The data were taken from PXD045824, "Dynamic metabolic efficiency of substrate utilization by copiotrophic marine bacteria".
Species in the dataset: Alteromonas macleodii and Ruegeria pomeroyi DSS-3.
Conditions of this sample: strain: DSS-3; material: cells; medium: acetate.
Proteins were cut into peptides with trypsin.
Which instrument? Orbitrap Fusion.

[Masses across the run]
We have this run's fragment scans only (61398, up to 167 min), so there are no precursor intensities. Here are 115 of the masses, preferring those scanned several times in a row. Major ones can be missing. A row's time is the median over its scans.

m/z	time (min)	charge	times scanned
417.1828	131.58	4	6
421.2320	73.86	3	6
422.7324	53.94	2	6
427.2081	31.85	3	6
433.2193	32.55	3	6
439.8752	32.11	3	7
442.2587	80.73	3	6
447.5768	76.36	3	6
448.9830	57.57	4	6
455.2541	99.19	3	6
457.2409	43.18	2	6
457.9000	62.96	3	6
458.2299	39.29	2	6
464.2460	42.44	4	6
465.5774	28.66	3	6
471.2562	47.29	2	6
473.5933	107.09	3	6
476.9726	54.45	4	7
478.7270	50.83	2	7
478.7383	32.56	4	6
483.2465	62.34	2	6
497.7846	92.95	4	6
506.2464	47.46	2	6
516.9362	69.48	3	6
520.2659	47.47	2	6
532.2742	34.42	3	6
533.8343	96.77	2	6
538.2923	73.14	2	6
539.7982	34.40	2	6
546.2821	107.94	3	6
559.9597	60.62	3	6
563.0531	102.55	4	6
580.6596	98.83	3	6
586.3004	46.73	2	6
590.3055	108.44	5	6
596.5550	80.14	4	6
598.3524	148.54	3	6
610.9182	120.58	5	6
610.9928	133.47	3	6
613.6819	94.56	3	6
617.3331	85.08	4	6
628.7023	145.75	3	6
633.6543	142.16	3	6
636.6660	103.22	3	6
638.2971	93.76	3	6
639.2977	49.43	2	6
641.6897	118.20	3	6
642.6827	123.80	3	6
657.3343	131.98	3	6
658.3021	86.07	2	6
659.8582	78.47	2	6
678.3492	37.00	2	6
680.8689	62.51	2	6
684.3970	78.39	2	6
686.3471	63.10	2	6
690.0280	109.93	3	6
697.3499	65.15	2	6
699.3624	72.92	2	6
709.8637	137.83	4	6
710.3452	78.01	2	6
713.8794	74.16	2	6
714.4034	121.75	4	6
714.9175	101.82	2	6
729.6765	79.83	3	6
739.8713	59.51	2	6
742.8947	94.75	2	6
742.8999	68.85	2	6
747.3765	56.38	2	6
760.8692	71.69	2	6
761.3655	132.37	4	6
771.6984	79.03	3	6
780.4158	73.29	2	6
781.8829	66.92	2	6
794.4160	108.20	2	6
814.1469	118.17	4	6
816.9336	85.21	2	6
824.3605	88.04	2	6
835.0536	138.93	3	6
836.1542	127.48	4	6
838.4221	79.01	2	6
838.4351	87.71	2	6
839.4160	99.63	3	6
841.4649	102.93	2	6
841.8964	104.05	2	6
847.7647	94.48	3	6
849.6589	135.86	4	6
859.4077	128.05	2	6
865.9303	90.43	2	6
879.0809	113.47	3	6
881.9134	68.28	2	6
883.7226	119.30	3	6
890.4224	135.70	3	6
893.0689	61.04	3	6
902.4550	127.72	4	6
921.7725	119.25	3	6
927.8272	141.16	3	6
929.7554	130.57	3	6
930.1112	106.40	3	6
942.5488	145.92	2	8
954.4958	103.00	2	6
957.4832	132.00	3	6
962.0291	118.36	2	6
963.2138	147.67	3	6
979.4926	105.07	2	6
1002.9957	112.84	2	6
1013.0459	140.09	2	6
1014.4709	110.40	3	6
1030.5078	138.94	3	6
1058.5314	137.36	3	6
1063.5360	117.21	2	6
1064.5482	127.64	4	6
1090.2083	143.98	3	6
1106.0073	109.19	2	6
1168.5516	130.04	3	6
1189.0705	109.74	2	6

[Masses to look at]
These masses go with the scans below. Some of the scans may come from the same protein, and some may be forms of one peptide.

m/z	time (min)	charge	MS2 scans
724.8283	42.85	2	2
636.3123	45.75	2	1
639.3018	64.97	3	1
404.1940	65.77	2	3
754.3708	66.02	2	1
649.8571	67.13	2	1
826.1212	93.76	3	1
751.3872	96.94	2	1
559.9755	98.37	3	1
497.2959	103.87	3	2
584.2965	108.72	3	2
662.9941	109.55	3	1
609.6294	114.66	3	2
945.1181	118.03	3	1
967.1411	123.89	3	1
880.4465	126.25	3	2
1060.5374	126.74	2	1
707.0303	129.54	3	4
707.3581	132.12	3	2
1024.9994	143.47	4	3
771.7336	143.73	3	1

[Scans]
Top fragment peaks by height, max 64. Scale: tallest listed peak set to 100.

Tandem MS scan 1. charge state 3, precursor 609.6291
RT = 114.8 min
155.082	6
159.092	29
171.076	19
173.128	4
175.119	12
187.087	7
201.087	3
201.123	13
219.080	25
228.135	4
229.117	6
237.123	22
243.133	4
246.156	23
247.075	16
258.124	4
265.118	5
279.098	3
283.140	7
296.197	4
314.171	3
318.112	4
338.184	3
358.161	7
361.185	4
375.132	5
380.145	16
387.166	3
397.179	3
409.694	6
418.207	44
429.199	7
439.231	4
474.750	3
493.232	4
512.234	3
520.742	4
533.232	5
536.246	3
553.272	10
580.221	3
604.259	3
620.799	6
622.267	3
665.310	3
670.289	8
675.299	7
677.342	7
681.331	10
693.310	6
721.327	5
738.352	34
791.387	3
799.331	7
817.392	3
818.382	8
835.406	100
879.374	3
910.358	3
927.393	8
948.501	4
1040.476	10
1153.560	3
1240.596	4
Proposed sequence: DMAGVLSILQEHGDDAR
Match confidence: 99%
Protein: Carbon monoxide dehydrogenase, medium subunit (coxM, Q5LQT7)
Assigned peaks: {"175.119": "y1+ +R", "246.156": "y2+ +A", "361.185": "y3+ +D", "533.232": "y5+ +GD", "670.289": "y6+ +H", "799.331": "y7+ +E", "927.393": "y8+ +Q", "1040.476": "y9+ +L", "520.742": "y9++", "1153.560": "y10+ +I", "1240.596": "y11+ +S", "620.799": "y11++", "677.342": "y12++ +L", "247.075": "b2+ +DM", "318.112": "b3+ +A", "375.132": "b4+ +G", "910.358": "y8-NH3+", "512.234": "y9-NH3++", "219.080": "a2+", "228.135": "int. AGV"}
Apparently also in the isolation window: TYDIEAWLPGQNTYR (3+), giving b2+ 265.118, y2+ 338.184, b3+ 380.145, y3+ 439.231, b4+ 493.232, y4+ 553.272, y5+ 681.331, b6+ 693.310, y6+ 738.352, y7+ 835.406

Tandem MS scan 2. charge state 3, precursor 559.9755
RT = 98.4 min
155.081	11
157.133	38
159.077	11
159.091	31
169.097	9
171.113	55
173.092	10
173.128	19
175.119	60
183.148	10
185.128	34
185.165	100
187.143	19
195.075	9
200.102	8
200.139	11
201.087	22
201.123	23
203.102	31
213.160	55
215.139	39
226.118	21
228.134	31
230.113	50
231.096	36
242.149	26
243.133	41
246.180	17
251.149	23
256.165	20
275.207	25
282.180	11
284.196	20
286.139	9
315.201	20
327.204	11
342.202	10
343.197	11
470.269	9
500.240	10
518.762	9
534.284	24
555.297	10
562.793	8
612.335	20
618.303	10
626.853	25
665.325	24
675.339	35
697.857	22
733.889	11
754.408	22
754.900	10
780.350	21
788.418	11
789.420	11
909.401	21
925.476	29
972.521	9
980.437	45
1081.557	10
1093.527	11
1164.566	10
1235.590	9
Proposed sequence: GLLGDIHQNFISHVK
Match confidence: 90%
Protein: Peptidase, family S49 (SPO3640, Q5LMC4)
Assigned peaks: {"246.180": "y2+ +VK", "470.269": "y4+ +SH", "972.521": "y8+", "555.297": "y9++ +H", "697.857": "y12++ +GDI", "754.408": "y13++ +L", "171.113": "b2+ +GL", "284.196": "b3+ +L"}

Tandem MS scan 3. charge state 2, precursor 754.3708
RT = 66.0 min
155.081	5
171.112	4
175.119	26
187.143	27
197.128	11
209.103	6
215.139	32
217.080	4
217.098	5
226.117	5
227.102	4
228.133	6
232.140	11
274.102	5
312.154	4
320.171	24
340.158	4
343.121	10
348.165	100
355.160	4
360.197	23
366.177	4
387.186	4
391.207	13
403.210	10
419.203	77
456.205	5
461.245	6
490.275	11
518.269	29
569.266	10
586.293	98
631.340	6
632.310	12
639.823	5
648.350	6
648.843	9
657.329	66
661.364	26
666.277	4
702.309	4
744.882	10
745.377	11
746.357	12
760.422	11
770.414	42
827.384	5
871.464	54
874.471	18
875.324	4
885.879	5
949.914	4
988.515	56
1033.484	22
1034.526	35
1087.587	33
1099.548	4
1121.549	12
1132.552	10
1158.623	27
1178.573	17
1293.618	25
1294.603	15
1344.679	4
Proposed sequence: LTDGSYTLAPEQGR
Match confidence: 99%
Protein: Non-ribosomal peptide synthase (SPO0849, Q5LV53)
Assigned peaks: {"175.119": "y1+ +R", "232.140": "y2+ +G", "360.197": "y3+ +Q", "586.293": "y5+ +PE", "657.329": "y6+ +A", "770.414": "y7+ +L", "871.464": "y8+ +T", "1034.526": "y9+ +Y", "1121.549": "y10+ +S", "1178.573": "y11+ +G", "1293.618": "y12+ +D", "215.139": "b2+ +LT", "387.186": "b4+ +DG", "569.266": "y5-NH3+", "197.128": "b2-H2O+", "312.154": "b3-H2O+", "456.205": "b5-H2O+", "187.143": "a2+", "217.080": "int. TD", "227.102": "int. PE", "274.102": "int. TDG", "355.160": "int. PEQ"}

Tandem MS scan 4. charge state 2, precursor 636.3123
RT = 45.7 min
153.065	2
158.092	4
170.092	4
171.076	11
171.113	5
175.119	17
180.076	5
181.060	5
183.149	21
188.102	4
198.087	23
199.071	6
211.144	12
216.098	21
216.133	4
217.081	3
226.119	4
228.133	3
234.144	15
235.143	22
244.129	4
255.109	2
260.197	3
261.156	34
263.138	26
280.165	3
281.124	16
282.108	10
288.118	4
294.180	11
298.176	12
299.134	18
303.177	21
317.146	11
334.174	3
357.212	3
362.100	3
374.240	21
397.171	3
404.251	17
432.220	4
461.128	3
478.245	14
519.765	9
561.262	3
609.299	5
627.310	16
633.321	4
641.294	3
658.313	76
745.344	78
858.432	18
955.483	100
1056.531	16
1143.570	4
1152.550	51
Proposed sequence: QSTPLSPEEQR
Match confidence: 99%
Protein: Non-ribosomal peptide synthase (SPO0849, Q5LV53)
Assigned peaks: {"175.119": "y1+ +R", "303.177": "y2+ +Q", "432.220": "y3+ +E", "561.262": "y4+ +E", "658.313": "y5+ +P", "745.344": "y6+ +S", "858.432": "y7+ +L", "955.483": "y8+ +P", "478.245": "y8++", "1056.531": "y9+ +T", "1143.570": "y10+ +S", "216.098": "b2+ +QS", "317.146": "b3+ +T", "158.092": "y1-NH3+", "641.294": "y5-NH3+", "519.765": "y9-H2O++", "198.087": "b2-H2O+", "199.071": "b2-NH3+", "299.134": "b3-H2O+", "397.171": "b4-NH3+", "188.102": "a2+", "627.310": "prec-H2O++", "183.149": "int. PL-CO", "211.144": "int. PL", "280.165": "int. PLS-H2O", "298.176": "int. PLS"}

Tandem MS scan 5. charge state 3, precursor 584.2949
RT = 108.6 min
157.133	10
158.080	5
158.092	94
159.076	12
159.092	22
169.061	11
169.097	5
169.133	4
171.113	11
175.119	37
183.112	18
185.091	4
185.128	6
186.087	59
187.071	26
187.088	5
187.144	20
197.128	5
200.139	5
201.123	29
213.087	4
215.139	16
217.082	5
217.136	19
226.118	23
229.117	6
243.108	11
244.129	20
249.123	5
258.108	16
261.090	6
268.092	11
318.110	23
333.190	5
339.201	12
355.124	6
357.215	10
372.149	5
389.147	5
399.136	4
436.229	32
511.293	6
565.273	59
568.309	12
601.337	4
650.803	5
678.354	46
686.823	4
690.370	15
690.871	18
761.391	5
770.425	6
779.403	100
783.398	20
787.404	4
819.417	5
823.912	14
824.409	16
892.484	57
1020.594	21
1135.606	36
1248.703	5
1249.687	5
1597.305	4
Proposed sequence: NAGEMIDKLTIEFNR
Match confidence: 99%
Protein: ATP synthase gamma chain (atpG, Q5LNP0)
Assigned peaks: {"175.119": "y1+ +R", "436.229": "y3+ +FN", "565.273": "y4+ +E", "678.354": "y5+ +I", "779.403": "y6+ +T", "892.484": "y7+ +L", "1020.594": "y8+ +K", "1135.606": "y9+ +D", "568.309": "y9++", "1248.703": "y10+ +I", "690.370": "y11++ +M", "783.398": "y13++ +GE", "186.087": "b2+ +NA", "243.108": "b3+ +G", "372.149": "b4+ +E", "761.391": "y6-H2O+", "169.061": "b2-NH3+", "355.124": "b4-NH3+", "158.092": "a2+", "159.076": "int. GE-CO", "187.071": "int. GE", "187.144": "int. LT-CO", "197.128": "int. LT-H2O", "201.123": "int. ID-CO", "215.139": "int. LT", "229.117": "int. ID", "244.129": "int. DK", "258.108": "int. AGE", "261.090": "int. EM", "318.110": "int. GEM", "357.215": "int. IDK", "389.147": "int. AGEM", "187.088": "b2+ isotope", "690.871": "y11++ isotope"}

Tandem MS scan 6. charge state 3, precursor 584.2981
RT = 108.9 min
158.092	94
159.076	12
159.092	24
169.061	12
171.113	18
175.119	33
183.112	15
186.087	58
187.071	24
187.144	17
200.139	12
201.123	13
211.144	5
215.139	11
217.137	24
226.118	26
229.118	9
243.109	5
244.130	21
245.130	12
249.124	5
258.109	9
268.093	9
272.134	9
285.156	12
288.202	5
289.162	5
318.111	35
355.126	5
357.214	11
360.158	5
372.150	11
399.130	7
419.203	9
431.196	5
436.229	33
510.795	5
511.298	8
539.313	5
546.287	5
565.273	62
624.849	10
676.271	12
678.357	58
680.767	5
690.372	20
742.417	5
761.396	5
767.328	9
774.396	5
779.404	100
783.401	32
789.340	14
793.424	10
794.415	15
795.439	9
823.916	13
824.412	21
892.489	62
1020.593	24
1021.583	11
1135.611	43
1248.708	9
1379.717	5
Same precursor as scan 5 and at about the same time. Recurring here: scan 5's y5+, y6+, y7+, y8+, y9+, y10+, y11++ and y13++.
Proposed sequence: NAGEMIDKLTIEFNR
Match confidence: 99%
Protein: ATP synthase gamma chain (atpG, Q5LNP0)
Assigned peaks: {"175.119": "y1+ +R", "289.162": "y2+ +N", "436.229": "y3+ +F", "565.273": "y4+ +E", "678.357": "y5+ +I", "779.404": "y6+ +T", "892.489": "y7+ +L", "1020.593": "y8+ +K", "510.795": "y8++", "1135.611": "y9+ +D", "1248.708": "y10+ +I", "624.849": "y10++", "690.372": "y11++ +M", "783.401": "y13++ +GE", "546.287": "y14+++ +A", "186.087": "b2+ +NA", "243.109": "b3+ +G", "372.150": "b4+ +E", "272.134": "y2-NH3+", "419.203": "y3-NH3+", "761.396": "y6-H2O+", "774.396": "y13-H2O++", "169.061": "b2-NH3+", "355.126": "b4-NH3+", "158.092": "a2+", "159.076": "int. GE-CO", "187.071": "int. GE", "187.144": "int. LT-CO", "201.123": "int. ID-CO", "215.139": "int. LT", "217.137": "int. MI-CO", "229.118": "int. ID", "244.130": "int. DK", "245.130": "int. MI", "258.109": "int. AGE", "318.111": "int. GEM", "357.214": "int. IDK", "360.158": "int. MID", "431.196": "int. GEMI"}

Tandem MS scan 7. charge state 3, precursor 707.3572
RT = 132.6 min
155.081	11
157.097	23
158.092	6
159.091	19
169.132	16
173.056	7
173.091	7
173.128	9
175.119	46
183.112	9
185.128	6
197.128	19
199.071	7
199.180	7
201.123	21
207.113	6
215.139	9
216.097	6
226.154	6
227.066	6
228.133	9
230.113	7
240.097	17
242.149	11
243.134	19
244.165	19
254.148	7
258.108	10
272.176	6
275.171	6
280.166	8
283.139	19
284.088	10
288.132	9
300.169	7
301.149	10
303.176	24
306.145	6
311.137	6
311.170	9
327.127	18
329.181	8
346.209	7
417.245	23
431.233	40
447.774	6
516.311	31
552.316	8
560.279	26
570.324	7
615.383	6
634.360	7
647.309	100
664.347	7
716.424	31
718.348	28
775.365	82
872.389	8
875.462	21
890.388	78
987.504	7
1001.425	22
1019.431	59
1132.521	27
Proposed sequence: GVATQIFSALLEN[Deamidated]GASEQGAR
Match confidence: 99%
Protein: ATP synthase gamma chain (atpG, Q5LNP0)
Assigned peaks: {"175.119": "y1+ +R", "303.176": "y3+ +GA", "431.233": "y4+ +Q", "560.279": "y5+ +E", "647.309": "y6+ +S", "718.348": "y7+ +A", "775.365": "y8+ +G", "890.388": "y9+ +N[Deamidated]", "1019.431": "y10+ +E", "1132.521": "y11+ +L", "157.097": "b2+ +GV", "228.133": "b3+ +A", "329.181": "b4+ +T", "570.324": "b6+ +QI", "875.462": "b9+ +FSA", "158.092": "y1-NH3+", "872.389": "y9-H2O+", "1001.425": "y10-H2O+", "311.170": "b4-H2O+", "552.316": "b6-H2O+", "155.081": "int. AT-H2O", "173.056": "int. N[Deamidated]G", "173.091": "int. AT", "185.128": "int. AL", "215.139": "int. LE-CO", "216.097": "int. GAS", "230.113": "int. TQ", "240.097": "int. EQ-H2O", "242.149": "int. QI", "243.134": "int. LE", "258.108": "int. EQ", "283.139": "int. ATQ-H2O", "288.132": "int. FSA-H2O", "301.149": "int. ATQ", "306.145": "int. FSA"}

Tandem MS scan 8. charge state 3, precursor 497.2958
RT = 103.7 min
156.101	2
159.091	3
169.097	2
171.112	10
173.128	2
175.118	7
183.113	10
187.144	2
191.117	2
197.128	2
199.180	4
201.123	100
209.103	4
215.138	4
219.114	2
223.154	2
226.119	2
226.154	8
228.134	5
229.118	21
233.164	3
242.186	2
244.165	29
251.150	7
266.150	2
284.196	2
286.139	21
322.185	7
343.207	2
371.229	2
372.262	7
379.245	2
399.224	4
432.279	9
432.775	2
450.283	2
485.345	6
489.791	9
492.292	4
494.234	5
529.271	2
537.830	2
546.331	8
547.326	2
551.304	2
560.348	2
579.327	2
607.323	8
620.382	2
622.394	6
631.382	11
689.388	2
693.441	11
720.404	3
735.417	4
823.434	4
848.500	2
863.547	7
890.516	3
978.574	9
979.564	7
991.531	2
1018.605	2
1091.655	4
Proposed sequence: DLGLIDGIAHLKPK
Match confidence: 99%
Protein: Peptidase, family S49 (SPO3640, Q5LMC4)
Assigned peaks: {"244.165": "y2+ +PK", "372.262": "y3+ +K", "485.345": "y4+ +L", "622.394": "y5+ +H", "693.441": "y6+ +A", "863.547": "y8+ +GI", "432.279": "y8++", "978.574": "y9+ +D", "489.791": "y9++", "1091.655": "y10+ +I", "546.331": "y10++", "631.382": "y12++ +GL", "229.118": "b2+ +DL", "286.139": "b3+ +G", "399.224": "b4+ +L", "226.154": "y2-H2O+", "201.123": "a2+", "371.229": "a4+", "171.112": "int. LG", "209.103": "int. AH", "223.154": "int. HL-CO", "242.186": "int. LK", "251.150": "int. HL", "284.196": "int. LGL", "322.185": "int. IAH", "379.245": "int. HLK", "450.283": "int. AHLK"}

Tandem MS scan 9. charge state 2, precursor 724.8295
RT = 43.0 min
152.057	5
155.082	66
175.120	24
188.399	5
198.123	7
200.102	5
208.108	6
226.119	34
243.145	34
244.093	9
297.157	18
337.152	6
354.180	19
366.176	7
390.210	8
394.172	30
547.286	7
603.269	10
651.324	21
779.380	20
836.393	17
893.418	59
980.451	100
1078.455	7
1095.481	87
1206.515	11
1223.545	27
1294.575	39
Proposed sequence: GPAQDSGGGAFNNTR
Match confidence: 99%
Protein: Non-ribosomal peptide synthase (SPO0849, Q5LV53)
Assigned peaks: {"175.120": "y1+ +R", "390.210": "y3+ +NT", "651.324": "y5+ +FN", "779.380": "y7+ +GA", "836.393": "y8+ +G", "893.418": "y9+ +G", "980.451": "y10+ +S", "1095.481": "y11+ +D", "1223.545": "y12+ +Q", "1294.575": "y13+ +A", "155.082": "b2+ +GP", "226.119": "b3+ +A", "354.180": "b4+ +Q", "1078.455": "y11-NH3+", "1206.515": "y12-NH3+", "603.269": "y12-H2O++", "208.108": "b3-H2O+", "337.152": "b4-NH3+", "198.123": "a3+", "200.102": "int. AQ", "244.093": "int. QD", "297.157": "int. PAQ"}

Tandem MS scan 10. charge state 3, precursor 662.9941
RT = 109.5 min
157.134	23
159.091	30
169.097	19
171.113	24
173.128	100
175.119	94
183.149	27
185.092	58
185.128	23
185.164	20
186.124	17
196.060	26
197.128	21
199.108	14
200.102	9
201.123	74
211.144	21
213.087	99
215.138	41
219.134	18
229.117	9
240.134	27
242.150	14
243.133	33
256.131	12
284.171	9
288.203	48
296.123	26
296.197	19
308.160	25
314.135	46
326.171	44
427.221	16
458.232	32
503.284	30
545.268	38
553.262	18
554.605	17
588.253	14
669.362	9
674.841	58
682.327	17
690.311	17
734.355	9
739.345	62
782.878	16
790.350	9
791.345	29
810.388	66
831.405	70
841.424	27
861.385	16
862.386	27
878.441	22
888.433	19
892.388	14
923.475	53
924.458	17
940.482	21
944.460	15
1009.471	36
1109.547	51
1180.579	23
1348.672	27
Proposed sequence: DPLPTDPAAWLAGHSPADR
Match confidence: 99%
Protein: Non-ribosomal peptide synthase (SPO0849, Q5LV53)
Assigned peaks: {"175.119": "y1+ +R", "458.232": "y4+ +PAD", "545.268": "y5+ +S", "682.327": "y6+ +H", "739.345": "y7+ +G", "810.388": "y8+ +A", "923.475": "y9+ +L", "1109.547": "y10+ +W", "1180.579": "y11+ +A", "1348.672": "y13+ +PA", "674.841": "y13++", "782.878": "y15++ +TD", "831.405": "y16++ +P", "554.605": "y16+++", "213.087": "b2+ +DP", "326.171": "b3+ +L", "308.160": "b3-H2O+", "185.092": "a2+", "157.134": "int. LA-CO", "169.097": "int. PA", "171.113": "int. PT-CO", "183.149": "int. PL-CO", "185.128": "int. LA", "199.108": "int. PT", "211.144": "int. PL", "240.134": "int. PAA", "242.150": "int. LAG", "256.131": "int. SPA", "296.123": "int. PTD-H2O", "314.135": "int. PTD", "427.221": "int. LPTD", "553.262": "int. PTDPAA", "159.091": "Imm-W"}

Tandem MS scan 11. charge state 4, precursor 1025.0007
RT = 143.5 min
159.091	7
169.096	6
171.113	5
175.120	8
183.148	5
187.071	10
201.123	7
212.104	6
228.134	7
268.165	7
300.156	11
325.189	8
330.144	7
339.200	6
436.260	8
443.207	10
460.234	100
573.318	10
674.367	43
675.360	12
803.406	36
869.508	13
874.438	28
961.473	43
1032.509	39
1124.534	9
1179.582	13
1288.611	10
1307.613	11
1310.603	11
Proposed sequence: no reliable match

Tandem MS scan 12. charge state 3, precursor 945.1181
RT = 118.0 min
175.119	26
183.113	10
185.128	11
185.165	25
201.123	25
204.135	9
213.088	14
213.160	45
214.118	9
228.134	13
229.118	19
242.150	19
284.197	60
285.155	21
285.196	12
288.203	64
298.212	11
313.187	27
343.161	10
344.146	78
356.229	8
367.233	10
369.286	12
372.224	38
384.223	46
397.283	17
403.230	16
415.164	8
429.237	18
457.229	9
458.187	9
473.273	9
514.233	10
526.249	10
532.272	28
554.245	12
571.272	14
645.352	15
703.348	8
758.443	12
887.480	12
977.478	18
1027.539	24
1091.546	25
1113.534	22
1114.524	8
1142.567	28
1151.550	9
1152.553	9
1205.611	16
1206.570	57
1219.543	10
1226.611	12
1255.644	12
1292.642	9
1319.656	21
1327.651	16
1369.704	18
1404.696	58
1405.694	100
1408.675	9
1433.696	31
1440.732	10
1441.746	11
Proposed sequence: unassigned

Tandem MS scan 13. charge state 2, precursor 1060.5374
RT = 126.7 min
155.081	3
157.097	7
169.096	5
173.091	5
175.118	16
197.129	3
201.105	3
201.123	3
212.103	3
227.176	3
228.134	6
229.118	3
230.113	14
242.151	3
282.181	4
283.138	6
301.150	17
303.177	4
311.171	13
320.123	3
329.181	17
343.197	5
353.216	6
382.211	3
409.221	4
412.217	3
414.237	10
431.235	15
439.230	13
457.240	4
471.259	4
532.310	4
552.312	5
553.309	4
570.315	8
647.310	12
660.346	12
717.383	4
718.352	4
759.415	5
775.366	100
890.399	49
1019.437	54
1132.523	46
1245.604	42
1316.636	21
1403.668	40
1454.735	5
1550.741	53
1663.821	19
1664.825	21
Same neutral mass as scan 7, at another charge, but 6 min earlier. The peaks in common include that scan's y3+, y4+, y6+, y7+, y8+, y9+, y10+ and y11+.
Proposed sequence: GVATQIFSALLEN[Deamidated]GASEQGAR
Match confidence: 99%
Protein: ATP synthase gamma chain (atpG, Q5LNP0)
Assigned peaks: {"175.118": "y1+ +R", "303.177": "y3+ +GA", "431.235": "y4+ +Q", "647.310": "y6+ +SE", "718.352": "y7+ +A", "775.366": "y8+ +G", "890.399": "y9+ +N[Deamidated]", "1019.437": "y10+ +E", "1132.523": "y11+ +L", "1245.604": "y12+ +L", "1316.636": "y13+ +A", "1403.668": "y14+ +S", "1550.741": "y15+ +F", "1663.821": "y16+ +I", "157.097": "b2+ +GV", "228.134": "b3+ +A", "329.181": "b4+ +T", "457.240": "b5+ +Q", "311.171": "b4-H2O+", "439.230": "b5-H2O+", "552.312": "b6-H2O+", "155.081": "int. AT-H2O", "173.091": "int. AT", "212.103": "int. TQ-H2O", "227.176": "int. LL", "230.113": "int. TQ", "242.151": "int. QI", "283.138": "int. ATQ-H2O", "301.150": "int. ATQ", "343.197": "int. TQI", "414.237": "int. ATQI", "1664.825": "y16+ isotope"}

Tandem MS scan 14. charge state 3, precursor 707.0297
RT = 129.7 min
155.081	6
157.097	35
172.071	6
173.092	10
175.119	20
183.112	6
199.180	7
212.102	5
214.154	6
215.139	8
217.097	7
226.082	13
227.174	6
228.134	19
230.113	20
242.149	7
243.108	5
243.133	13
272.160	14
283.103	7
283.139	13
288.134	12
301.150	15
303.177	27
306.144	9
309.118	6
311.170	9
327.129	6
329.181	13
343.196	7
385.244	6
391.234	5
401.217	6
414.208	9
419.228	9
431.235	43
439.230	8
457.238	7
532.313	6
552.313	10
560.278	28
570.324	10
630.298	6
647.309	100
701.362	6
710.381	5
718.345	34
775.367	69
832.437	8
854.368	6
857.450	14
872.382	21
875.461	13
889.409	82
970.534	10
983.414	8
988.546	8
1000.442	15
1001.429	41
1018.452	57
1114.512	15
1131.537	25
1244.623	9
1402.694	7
Relative to scan 7, this peptide measures about 0.98 Da lighter. Recurring here: scan 7's b9+, y1+, y3+, y4+, y5+, y6+, y7+ and y8+. Shifted by that mass: scan 7's y9+ to 889.409, y10+ to 1018.452, y11+ to 1131.537.
Proposed sequence: GVATQIFSALLENGASEQGAR
Match confidence: 99%
Protein: ATP synthase gamma chain (atpG, Q5LNP0)
Assigned peaks: {"175.119": "y1+ +R", "303.177": "y3+ +GA", "431.235": "y4+ +Q", "560.278": "y5+ +E", "647.309": "y6+ +S", "718.345": "y7+ +A", "775.367": "y8+ +G", "889.409": "y9+ +N", "1018.452": "y10+ +E", "1131.537": "y11+ +L", "1244.623": "y12+ +L", "1402.694": "y14+ +SA", "157.097": "b2+ +GV", "228.134": "b3+ +A", "329.181": "b4+ +T", "457.238": "b5+ +Q", "570.324": "b6+ +I", "875.461": "b9+ +FSA", "988.546": "b10+ +L", "414.208": "y4-NH3+", "872.382": "y9-NH3+", "1000.442": "y10-H2O+", "1001.429": "y10-NH3+", "1114.512": "y11-NH3+", "311.170": "b4-H2O+", "439.230": "b5-H2O+", "552.313": "b6-H2O+", "857.450": "b9-H2O+", "970.534": "b10-H2O+", "155.081": "int. AT-H2O", "172.071": "int. NG", "173.092": "int. AT", "199.180": "int. LL-CO", "212.102": "int. TQ-H2O", "214.154": "int. QI-CO", "215.139": "int. LE-CO", "227.174": "int. LL", "230.113": "int. TQ", "242.149": "int. QI", "243.108": "int. NGA", "243.133": "int. LE", "272.160": "int. VAT", "283.139": "int. ATQ-H2O", "288.134": "int. FSA-H2O", "301.150": "int. ATQ", "306.144": "int. FSA", "343.196": "int. TQI", "385.244": "int. SALL", "419.228": "int. IFSA"}

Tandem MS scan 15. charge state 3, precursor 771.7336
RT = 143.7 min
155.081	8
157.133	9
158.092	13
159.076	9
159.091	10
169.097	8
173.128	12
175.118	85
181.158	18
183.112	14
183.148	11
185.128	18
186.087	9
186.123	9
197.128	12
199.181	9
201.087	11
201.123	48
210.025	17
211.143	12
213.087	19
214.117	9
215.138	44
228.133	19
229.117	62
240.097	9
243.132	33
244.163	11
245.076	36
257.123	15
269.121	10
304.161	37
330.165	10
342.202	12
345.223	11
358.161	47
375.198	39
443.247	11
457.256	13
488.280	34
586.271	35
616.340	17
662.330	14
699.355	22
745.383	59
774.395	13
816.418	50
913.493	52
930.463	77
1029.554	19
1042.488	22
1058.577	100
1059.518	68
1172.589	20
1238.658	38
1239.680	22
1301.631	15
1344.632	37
Proposed sequence: LDEIDLLSLEIENAEQLAER
Match confidence: 99%
Protein: Membrane fusion protein (MFP) family protein (SPO1994, Q5LRX7)
Assigned peaks: {"175.118": "y1+ +R", "304.161": "y2+ +E", "375.198": "y3+ +A", "488.280": "y4+ +L", "616.340": "y5+ +Q", "745.383": "y6+ +E", "816.418": "y7+ +A", "930.463": "y8+ +N", "1172.589": "y10+ +IE", "1301.631": "y11+ +E", "229.117": "b2+ +LD", "358.161": "b3+ +E", "586.271": "b5+ +ID", "699.355": "b6+ +L", "158.092": "y1-NH3+", "201.123": "a2+", "330.165": "a3+", "157.133": "int. LA-CO", "185.128": "int. LA", "186.087": "int. NA", "201.087": "int. AE", "215.138": "int. EI-CO", "243.132": "int. EI", "245.076": "int. DE", "342.202": "int. IDL", "443.247": "int. LSLE"}

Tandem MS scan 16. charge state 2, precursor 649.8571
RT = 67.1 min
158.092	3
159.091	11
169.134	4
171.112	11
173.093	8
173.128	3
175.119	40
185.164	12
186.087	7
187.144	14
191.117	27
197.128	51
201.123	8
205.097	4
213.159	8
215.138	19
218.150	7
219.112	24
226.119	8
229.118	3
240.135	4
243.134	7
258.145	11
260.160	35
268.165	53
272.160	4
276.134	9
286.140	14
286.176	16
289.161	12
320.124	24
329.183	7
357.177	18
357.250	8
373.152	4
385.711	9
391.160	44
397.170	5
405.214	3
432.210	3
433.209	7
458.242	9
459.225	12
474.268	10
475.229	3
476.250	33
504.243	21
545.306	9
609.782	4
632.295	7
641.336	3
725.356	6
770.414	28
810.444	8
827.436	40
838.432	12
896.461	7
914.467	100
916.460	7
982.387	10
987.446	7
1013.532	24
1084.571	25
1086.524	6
Proposed sequence: LTAVSGPQAALDR
Match confidence: 99%
Protein: Non-ribosomal peptide synthase (SPO0849, Q5LV53)
Assigned peaks: {"175.119": "y1+ +R", "474.268": "y4+ +ALD", "545.306": "y5+ +A", "770.414": "y7+ +PQ", "385.711": "y7++", "827.436": "y8+ +G", "914.467": "y9+ +S", "1013.532": "y10+ +V", "1084.571": "y11+ +A", "215.138": "b2+ +LT", "286.176": "b3+ +A", "158.092": "y1-NH3+", "405.214": "y8-H2O++", "896.461": "y9-H2O+", "197.128": "b2-H2O+", "268.165": "b3-H2O+", "187.144": "a2+", "641.336": "prec-NH3++", "171.112": "int. AV", "173.093": "int. TA", "201.123": "int. LD-CO", "226.119": "int. PQ", "229.118": "int. LD", "240.135": "int. AVS-H2O", "258.145": "int. AVS", "272.160": "int. TAV"}

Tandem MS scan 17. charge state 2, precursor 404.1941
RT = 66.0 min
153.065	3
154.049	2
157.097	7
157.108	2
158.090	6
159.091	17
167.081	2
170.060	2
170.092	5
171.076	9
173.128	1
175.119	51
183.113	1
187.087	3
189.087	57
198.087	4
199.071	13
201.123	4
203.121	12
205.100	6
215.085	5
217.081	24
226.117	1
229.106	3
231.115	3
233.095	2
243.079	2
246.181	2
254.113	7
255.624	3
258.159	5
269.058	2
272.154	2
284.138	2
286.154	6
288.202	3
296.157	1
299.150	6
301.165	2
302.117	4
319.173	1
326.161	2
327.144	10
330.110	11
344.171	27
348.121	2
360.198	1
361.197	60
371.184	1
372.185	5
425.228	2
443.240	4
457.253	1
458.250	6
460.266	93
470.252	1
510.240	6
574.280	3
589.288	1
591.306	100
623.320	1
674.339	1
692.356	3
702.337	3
Proposed sequence: no confident match

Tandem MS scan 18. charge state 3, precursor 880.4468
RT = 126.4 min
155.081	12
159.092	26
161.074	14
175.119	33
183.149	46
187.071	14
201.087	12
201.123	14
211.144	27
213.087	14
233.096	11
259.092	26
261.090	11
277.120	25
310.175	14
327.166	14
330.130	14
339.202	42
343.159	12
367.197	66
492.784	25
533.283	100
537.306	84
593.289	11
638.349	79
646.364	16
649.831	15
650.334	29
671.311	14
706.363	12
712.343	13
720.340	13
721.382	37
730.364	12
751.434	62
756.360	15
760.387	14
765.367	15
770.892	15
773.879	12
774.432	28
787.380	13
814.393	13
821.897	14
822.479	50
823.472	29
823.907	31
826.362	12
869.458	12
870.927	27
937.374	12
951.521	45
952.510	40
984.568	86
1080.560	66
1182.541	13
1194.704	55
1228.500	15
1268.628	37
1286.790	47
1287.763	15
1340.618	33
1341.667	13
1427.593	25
Proposed sequence: none found
Some peaks fit a peptide that may have been co-isolated: FGTYDLEEGTDAAGMEEALTGLGYK (3+), giving y2+ 310.175, y3+ 367.197, y5+ 537.306, y6+ 638.349, y7+ 751.434, b7+ 826.362, y9+ 951.521, y10+ 1080.560, b11+ 1228.500, b14+ 1427.593

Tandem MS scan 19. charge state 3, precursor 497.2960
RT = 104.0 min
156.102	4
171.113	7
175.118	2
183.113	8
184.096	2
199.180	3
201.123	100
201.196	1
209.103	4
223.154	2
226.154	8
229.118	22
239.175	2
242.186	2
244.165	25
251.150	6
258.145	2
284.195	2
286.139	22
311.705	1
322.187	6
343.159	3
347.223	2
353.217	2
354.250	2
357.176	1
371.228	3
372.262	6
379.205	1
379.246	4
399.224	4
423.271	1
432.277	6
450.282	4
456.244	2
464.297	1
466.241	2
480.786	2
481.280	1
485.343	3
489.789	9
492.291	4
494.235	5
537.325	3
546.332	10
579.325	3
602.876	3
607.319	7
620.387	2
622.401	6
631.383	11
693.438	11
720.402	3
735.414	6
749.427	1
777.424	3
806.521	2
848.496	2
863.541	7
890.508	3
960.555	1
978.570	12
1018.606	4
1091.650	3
Same precursor as scan 8 and at about the same time. Recurring here: scan 8's y6+, y8+, y8++, y9+, y9++, y10+, y10++ and y12++.
Proposed sequence: DLGLIDGIAHLKPK
Match confidence: 99%
Protein: Peptidase, family S49 (SPO3640, Q5LMC4)
Assigned peaks: {"244.165": "y2+ +PK", "372.262": "y3+ +K", "485.343": "y4+ +L", "622.401": "y5+ +H", "311.705": "y5++", "693.438": "y6+ +A", "347.223": "y6++", "806.521": "y7+ +I", "863.541": "y8+ +G", "432.277": "y8++", "978.570": "y9+ +D", "489.789": "y9++", "1091.650": "y10+ +I", "546.332": "y10++", "602.876": "y11++ +L", "631.383": "y12++ +G", "229.118": "b2+ +DL", "286.139": "b3+ +G", "399.224": "b4+ +L", "226.154": "y2-H2O+", "354.250": "y3-H2O+", "960.555": "y9-H2O+", "480.786": "y9-H2O++", "481.280": "y9-NH3++", "537.325": "y10-H2O++", "201.123": "a2+", "258.145": "a3+", "371.228": "a4+", "171.113": "int. LG", "209.103": "int. AH", "223.154": "int. HL-CO", "242.186": "int. LK", "251.150": "int. HL", "284.195": "int. LGL", "322.187": "int. IAH", "357.176": "int. DGIA", "379.205": "int. GIAH", "379.246": "int. HLK", "450.282": "int. AHLK"}

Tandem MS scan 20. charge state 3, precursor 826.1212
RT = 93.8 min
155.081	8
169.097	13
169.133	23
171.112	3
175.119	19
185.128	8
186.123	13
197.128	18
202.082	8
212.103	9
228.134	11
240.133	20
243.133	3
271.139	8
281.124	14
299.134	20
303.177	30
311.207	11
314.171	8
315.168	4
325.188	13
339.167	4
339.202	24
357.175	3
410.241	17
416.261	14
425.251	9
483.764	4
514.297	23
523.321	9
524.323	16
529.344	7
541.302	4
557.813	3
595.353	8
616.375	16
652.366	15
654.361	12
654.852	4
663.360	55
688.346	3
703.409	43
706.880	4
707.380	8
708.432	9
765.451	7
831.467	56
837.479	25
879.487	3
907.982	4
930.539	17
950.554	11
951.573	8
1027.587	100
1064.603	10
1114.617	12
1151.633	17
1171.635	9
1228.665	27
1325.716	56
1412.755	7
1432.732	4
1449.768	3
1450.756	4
Proposed sequence: GKPAAVALEINSPGGSPVQSSLIGAR
Match confidence: 99%
Protein: Peptidase, family S49 (SPO3640, Q5LMC4)
Assigned peaks: {"175.119": "y1+ +R", "303.177": "y3+ +GA", "416.261": "y4+ +I", "529.344": "y5+ +L", "616.375": "y6+ +S", "703.409": "y7+ +S", "831.467": "y8+ +Q", "930.539": "y9+ +V", "1027.587": "y10+ +P", "514.297": "y10++", "1114.617": "y11+ +S", "557.813": "y11++", "1171.635": "y12+ +G", "1228.665": "y13+ +G", "1325.716": "y14+ +P", "663.360": "y14++", "1412.755": "y15+ +S", "706.880": "y15++", "186.123": "b2+ +GK", "425.251": "b5+ +PAA", "524.323": "b6+ +V", "595.353": "b7+ +A", "708.432": "b8+ +L", "837.479": "b9+ +E", "950.554": "b10+ +I", "1064.603": "b11+ +N", "1151.633": "b12+ +S", "1449.768": "b16+", "654.361": "y14-H2O++", "654.852": "y14-NH3++", "169.097": "b2-NH3+", "410.241": "b9-H2O++", "1432.732": "b16-NH3+", "155.081": "int. PG", "169.133": "int. PV-CO", "171.112": "int. AV", "185.128": "int. AL", "197.128": "int. PV", "202.082": "int. NS", "212.103": "int. PGG", "228.134": "int. IN", "240.133": "int. PAA", "243.133": "int. LE", "281.124": "int. NSP-H2O", "299.134": "int. NSP", "314.171": "int. ALE", "315.168": "int. INS", "325.188": "int. PVQ", "339.167": "int. EIN-H2O", "339.202": "int. PAAV", "357.175": "int. EIN", "523.321": "int. PAAVAL"}

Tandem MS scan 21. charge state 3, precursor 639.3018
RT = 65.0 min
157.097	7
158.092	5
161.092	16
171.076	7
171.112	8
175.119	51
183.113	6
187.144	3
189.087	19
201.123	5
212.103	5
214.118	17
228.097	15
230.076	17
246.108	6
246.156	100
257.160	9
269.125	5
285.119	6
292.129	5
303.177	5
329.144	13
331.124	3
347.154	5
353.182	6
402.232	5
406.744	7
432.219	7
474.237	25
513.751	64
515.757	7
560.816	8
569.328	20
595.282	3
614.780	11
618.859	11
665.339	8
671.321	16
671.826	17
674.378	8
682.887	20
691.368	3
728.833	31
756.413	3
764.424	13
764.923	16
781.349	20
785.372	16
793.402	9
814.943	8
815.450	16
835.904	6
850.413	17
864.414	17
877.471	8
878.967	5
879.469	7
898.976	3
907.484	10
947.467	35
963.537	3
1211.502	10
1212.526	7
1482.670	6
Proposed sequence: TSGTIDLSDPERPDADAR
Match confidence: 99%
Protein: Non-ribosomal peptide synthase (SPO0849, Q5LV53)
Assigned peaks: {"175.119": "y1+ +R", "246.156": "y2+ +A", "432.219": "y4+ +AD", "513.751": "y9++", "614.780": "y11++ +SD", "671.321": "y12++ +L", "728.833": "y13++ +D", "785.372": "y14++ +I", "835.904": "y15++ +T", "864.414": "y16++ +G", "189.087": "b2+ +TS", "246.108": "b3+ +G", "347.154": "b4+ +T", "158.092": "y1-NH3+", "171.076": "b2-H2O+", "228.097": "b3-H2O+", "329.144": "b4-H2O+", "161.092": "a2+", "183.113": "int. LS-H2O", "201.123": "int. LS", "595.282": "int. PERPD", "671.826": "y12++ isotope"}

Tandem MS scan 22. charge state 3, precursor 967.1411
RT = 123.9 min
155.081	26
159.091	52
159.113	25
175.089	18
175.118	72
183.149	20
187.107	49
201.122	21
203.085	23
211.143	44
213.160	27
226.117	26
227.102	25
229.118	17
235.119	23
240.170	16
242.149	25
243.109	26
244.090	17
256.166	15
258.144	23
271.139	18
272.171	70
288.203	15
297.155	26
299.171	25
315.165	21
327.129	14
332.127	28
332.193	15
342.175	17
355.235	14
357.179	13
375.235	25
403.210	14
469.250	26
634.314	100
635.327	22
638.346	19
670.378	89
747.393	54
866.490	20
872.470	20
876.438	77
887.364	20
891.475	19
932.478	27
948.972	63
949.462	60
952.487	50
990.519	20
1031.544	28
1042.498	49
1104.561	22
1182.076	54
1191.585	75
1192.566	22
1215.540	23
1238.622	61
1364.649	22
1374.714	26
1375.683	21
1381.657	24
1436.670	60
Proposed sequence: MAEVPHLIDLQDVGGMSDIEIGSDSIR via the M+2 peak
Match confidence: 90%
Protein: Carbon monoxide dehydrogenase, medium subunit (coxM, Q5LQT7)
Assigned peaks: {"175.118": "y1+ +R", "288.203": "y2+ +I", "375.235": "y3+ +S", "634.314": "y6+ +GSD", "747.393": "y7+ +I", "876.438": "y8+ +E", "1104.561": "y10+ +DI", "1191.585": "y11+ +S", "1436.670": "y14+ +GGM", "203.085": "b2+ +MA", "332.127": "b3+ +E", "891.475": "b8+", "175.089": "a2+", "258.144": "int. IGS", "357.179": "int. DLQ"}

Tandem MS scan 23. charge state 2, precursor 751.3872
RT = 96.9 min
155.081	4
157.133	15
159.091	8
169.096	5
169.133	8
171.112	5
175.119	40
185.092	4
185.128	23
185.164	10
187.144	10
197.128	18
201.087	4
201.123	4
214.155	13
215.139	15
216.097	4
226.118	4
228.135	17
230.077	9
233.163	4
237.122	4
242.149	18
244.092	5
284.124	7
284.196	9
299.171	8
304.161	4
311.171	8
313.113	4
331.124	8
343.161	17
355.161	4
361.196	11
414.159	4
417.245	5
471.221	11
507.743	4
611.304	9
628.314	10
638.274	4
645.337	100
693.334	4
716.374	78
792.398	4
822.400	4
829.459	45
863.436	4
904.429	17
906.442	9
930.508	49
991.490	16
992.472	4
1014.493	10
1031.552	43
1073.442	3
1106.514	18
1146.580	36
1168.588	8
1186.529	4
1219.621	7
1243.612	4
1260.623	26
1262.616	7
Proposed sequence: GALNDTTLAPMLER
Match confidence: 99%
Protein: Peptidase, family S49 (SPO3640, Q5LMC4)
Assigned peaks: {"175.119": "y1+ +R", "304.161": "y2+ +E", "417.245": "y3+ +L", "645.337": "y5+ +PM", "716.374": "y6+ +A", "829.459": "y7+ +L", "930.508": "y8+ +T", "1031.552": "y9+ +T", "1146.580": "y10+ +D", "1260.623": "y11+ +N", "242.149": "b3+ +GAL", "471.221": "b5+ +ND", "628.314": "y5-NH3+", "214.155": "a3+", "157.133": "int. AL-CO", "169.096": "int. AP", "185.128": "int. AL", "187.144": "int. TL-CO", "197.128": "int. TL-H2O", "215.139": "int. TL", "228.135": "int. LN", "230.077": "int. ND", "299.171": "int. ALN", "313.113": "int. NDT-H2O", "331.124": "int. NDT", "343.161": "int. LND"}

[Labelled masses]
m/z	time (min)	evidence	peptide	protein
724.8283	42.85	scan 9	GPAQDSGGGAFNNTR	Non-ribosomal peptide synthase (Q5LV53)
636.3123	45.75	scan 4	QSTPLSPEEQR	Non-ribosomal peptide synthase (Q5LV53)
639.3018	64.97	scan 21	TSGTIDLSDPERPDADAR	Non-ribosomal peptide synthase (Q5LV53)
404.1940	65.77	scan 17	unknown	-
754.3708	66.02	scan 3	LTDGSYTLAPEQGR	Non-ribosomal peptide synthase (Q5LV53)
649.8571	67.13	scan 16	LTAVSGPQAALDR	Non-ribosomal peptide synthase (Q5LV53)
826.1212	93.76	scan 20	GKPAAVALEINSPGGSPVQSSLIGAR	Peptidase, family S49 (Q5LMC4)
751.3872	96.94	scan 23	GALNDTTLAPMLER	Peptidase, family S49 (Q5LMC4)
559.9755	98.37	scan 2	GLLGDIHQNFISHVK	Peptidase, family S49 (Q5LMC4)
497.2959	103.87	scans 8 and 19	DLGLIDGIAHLKPK	Peptidase, family S49 (Q5LMC4)
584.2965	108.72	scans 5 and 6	NAGEMIDKLTIEFNR	atpG
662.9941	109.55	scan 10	DPLPTDPAAWLAGHSPADR	Non-ribosomal peptide synthase (Q5LV53)
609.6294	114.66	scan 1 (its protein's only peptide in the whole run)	DMAGVLSILQEHGDDAR	coxM (rests on one peptide)
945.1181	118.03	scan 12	unknown	-
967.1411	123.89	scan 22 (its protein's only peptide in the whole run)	MAEVPHLIDLQDVGGMSDIEIGSDSIR via the M+2 peak	coxM (rests on one peptide)
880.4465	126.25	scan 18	unknown	-
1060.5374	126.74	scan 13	GVATQIFSALLEN[Deamidated]GASEQGAR	atpG
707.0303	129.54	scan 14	GVATQIFSALLENGASEQGAR	atpG
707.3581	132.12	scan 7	GVATQIFSALLEN[Deamidated]GASEQGAR	atpG
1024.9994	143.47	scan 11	unknown	-
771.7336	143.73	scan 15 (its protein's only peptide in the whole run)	LDEIDLLSLEIENAEQLAER	Membrane fusion protein (MFP) family protein (Q5LRX7) (rests on one peptide)

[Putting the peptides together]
- Scans 1 and 22: 2 peptides of Carbon monoxide dehydrogenase, medium subunit (coxM, Q5LQT7). These scans cover residues 13-29 and 45-71 of its 284 residues.
- Scans 2, 8, 19, 20 and 23: 4 peptides of Peptidase, family S49 (SPO3640, Q5LMC4). These scans cover residues 45-58, 63-88, 181-195 and 221-234 of its 281 residues.
- Scans 3, 4, 9, 10, 16 and 21: 6 peptides of Non-ribosomal peptide synthase (SPO0849, Q5LV53). These scans cover residues 697-709, 974-987, 1202-1220, 1666-1683, 1692-1702 and 2024-2038 of its 2141 residues.
- Scans 5, 6, 7, 13 and 14: 2 peptides of ATP synthase gamma chain (atpG, Q5LNP0). These scans cover residues 227-247 and 257-271 of its 291 residues.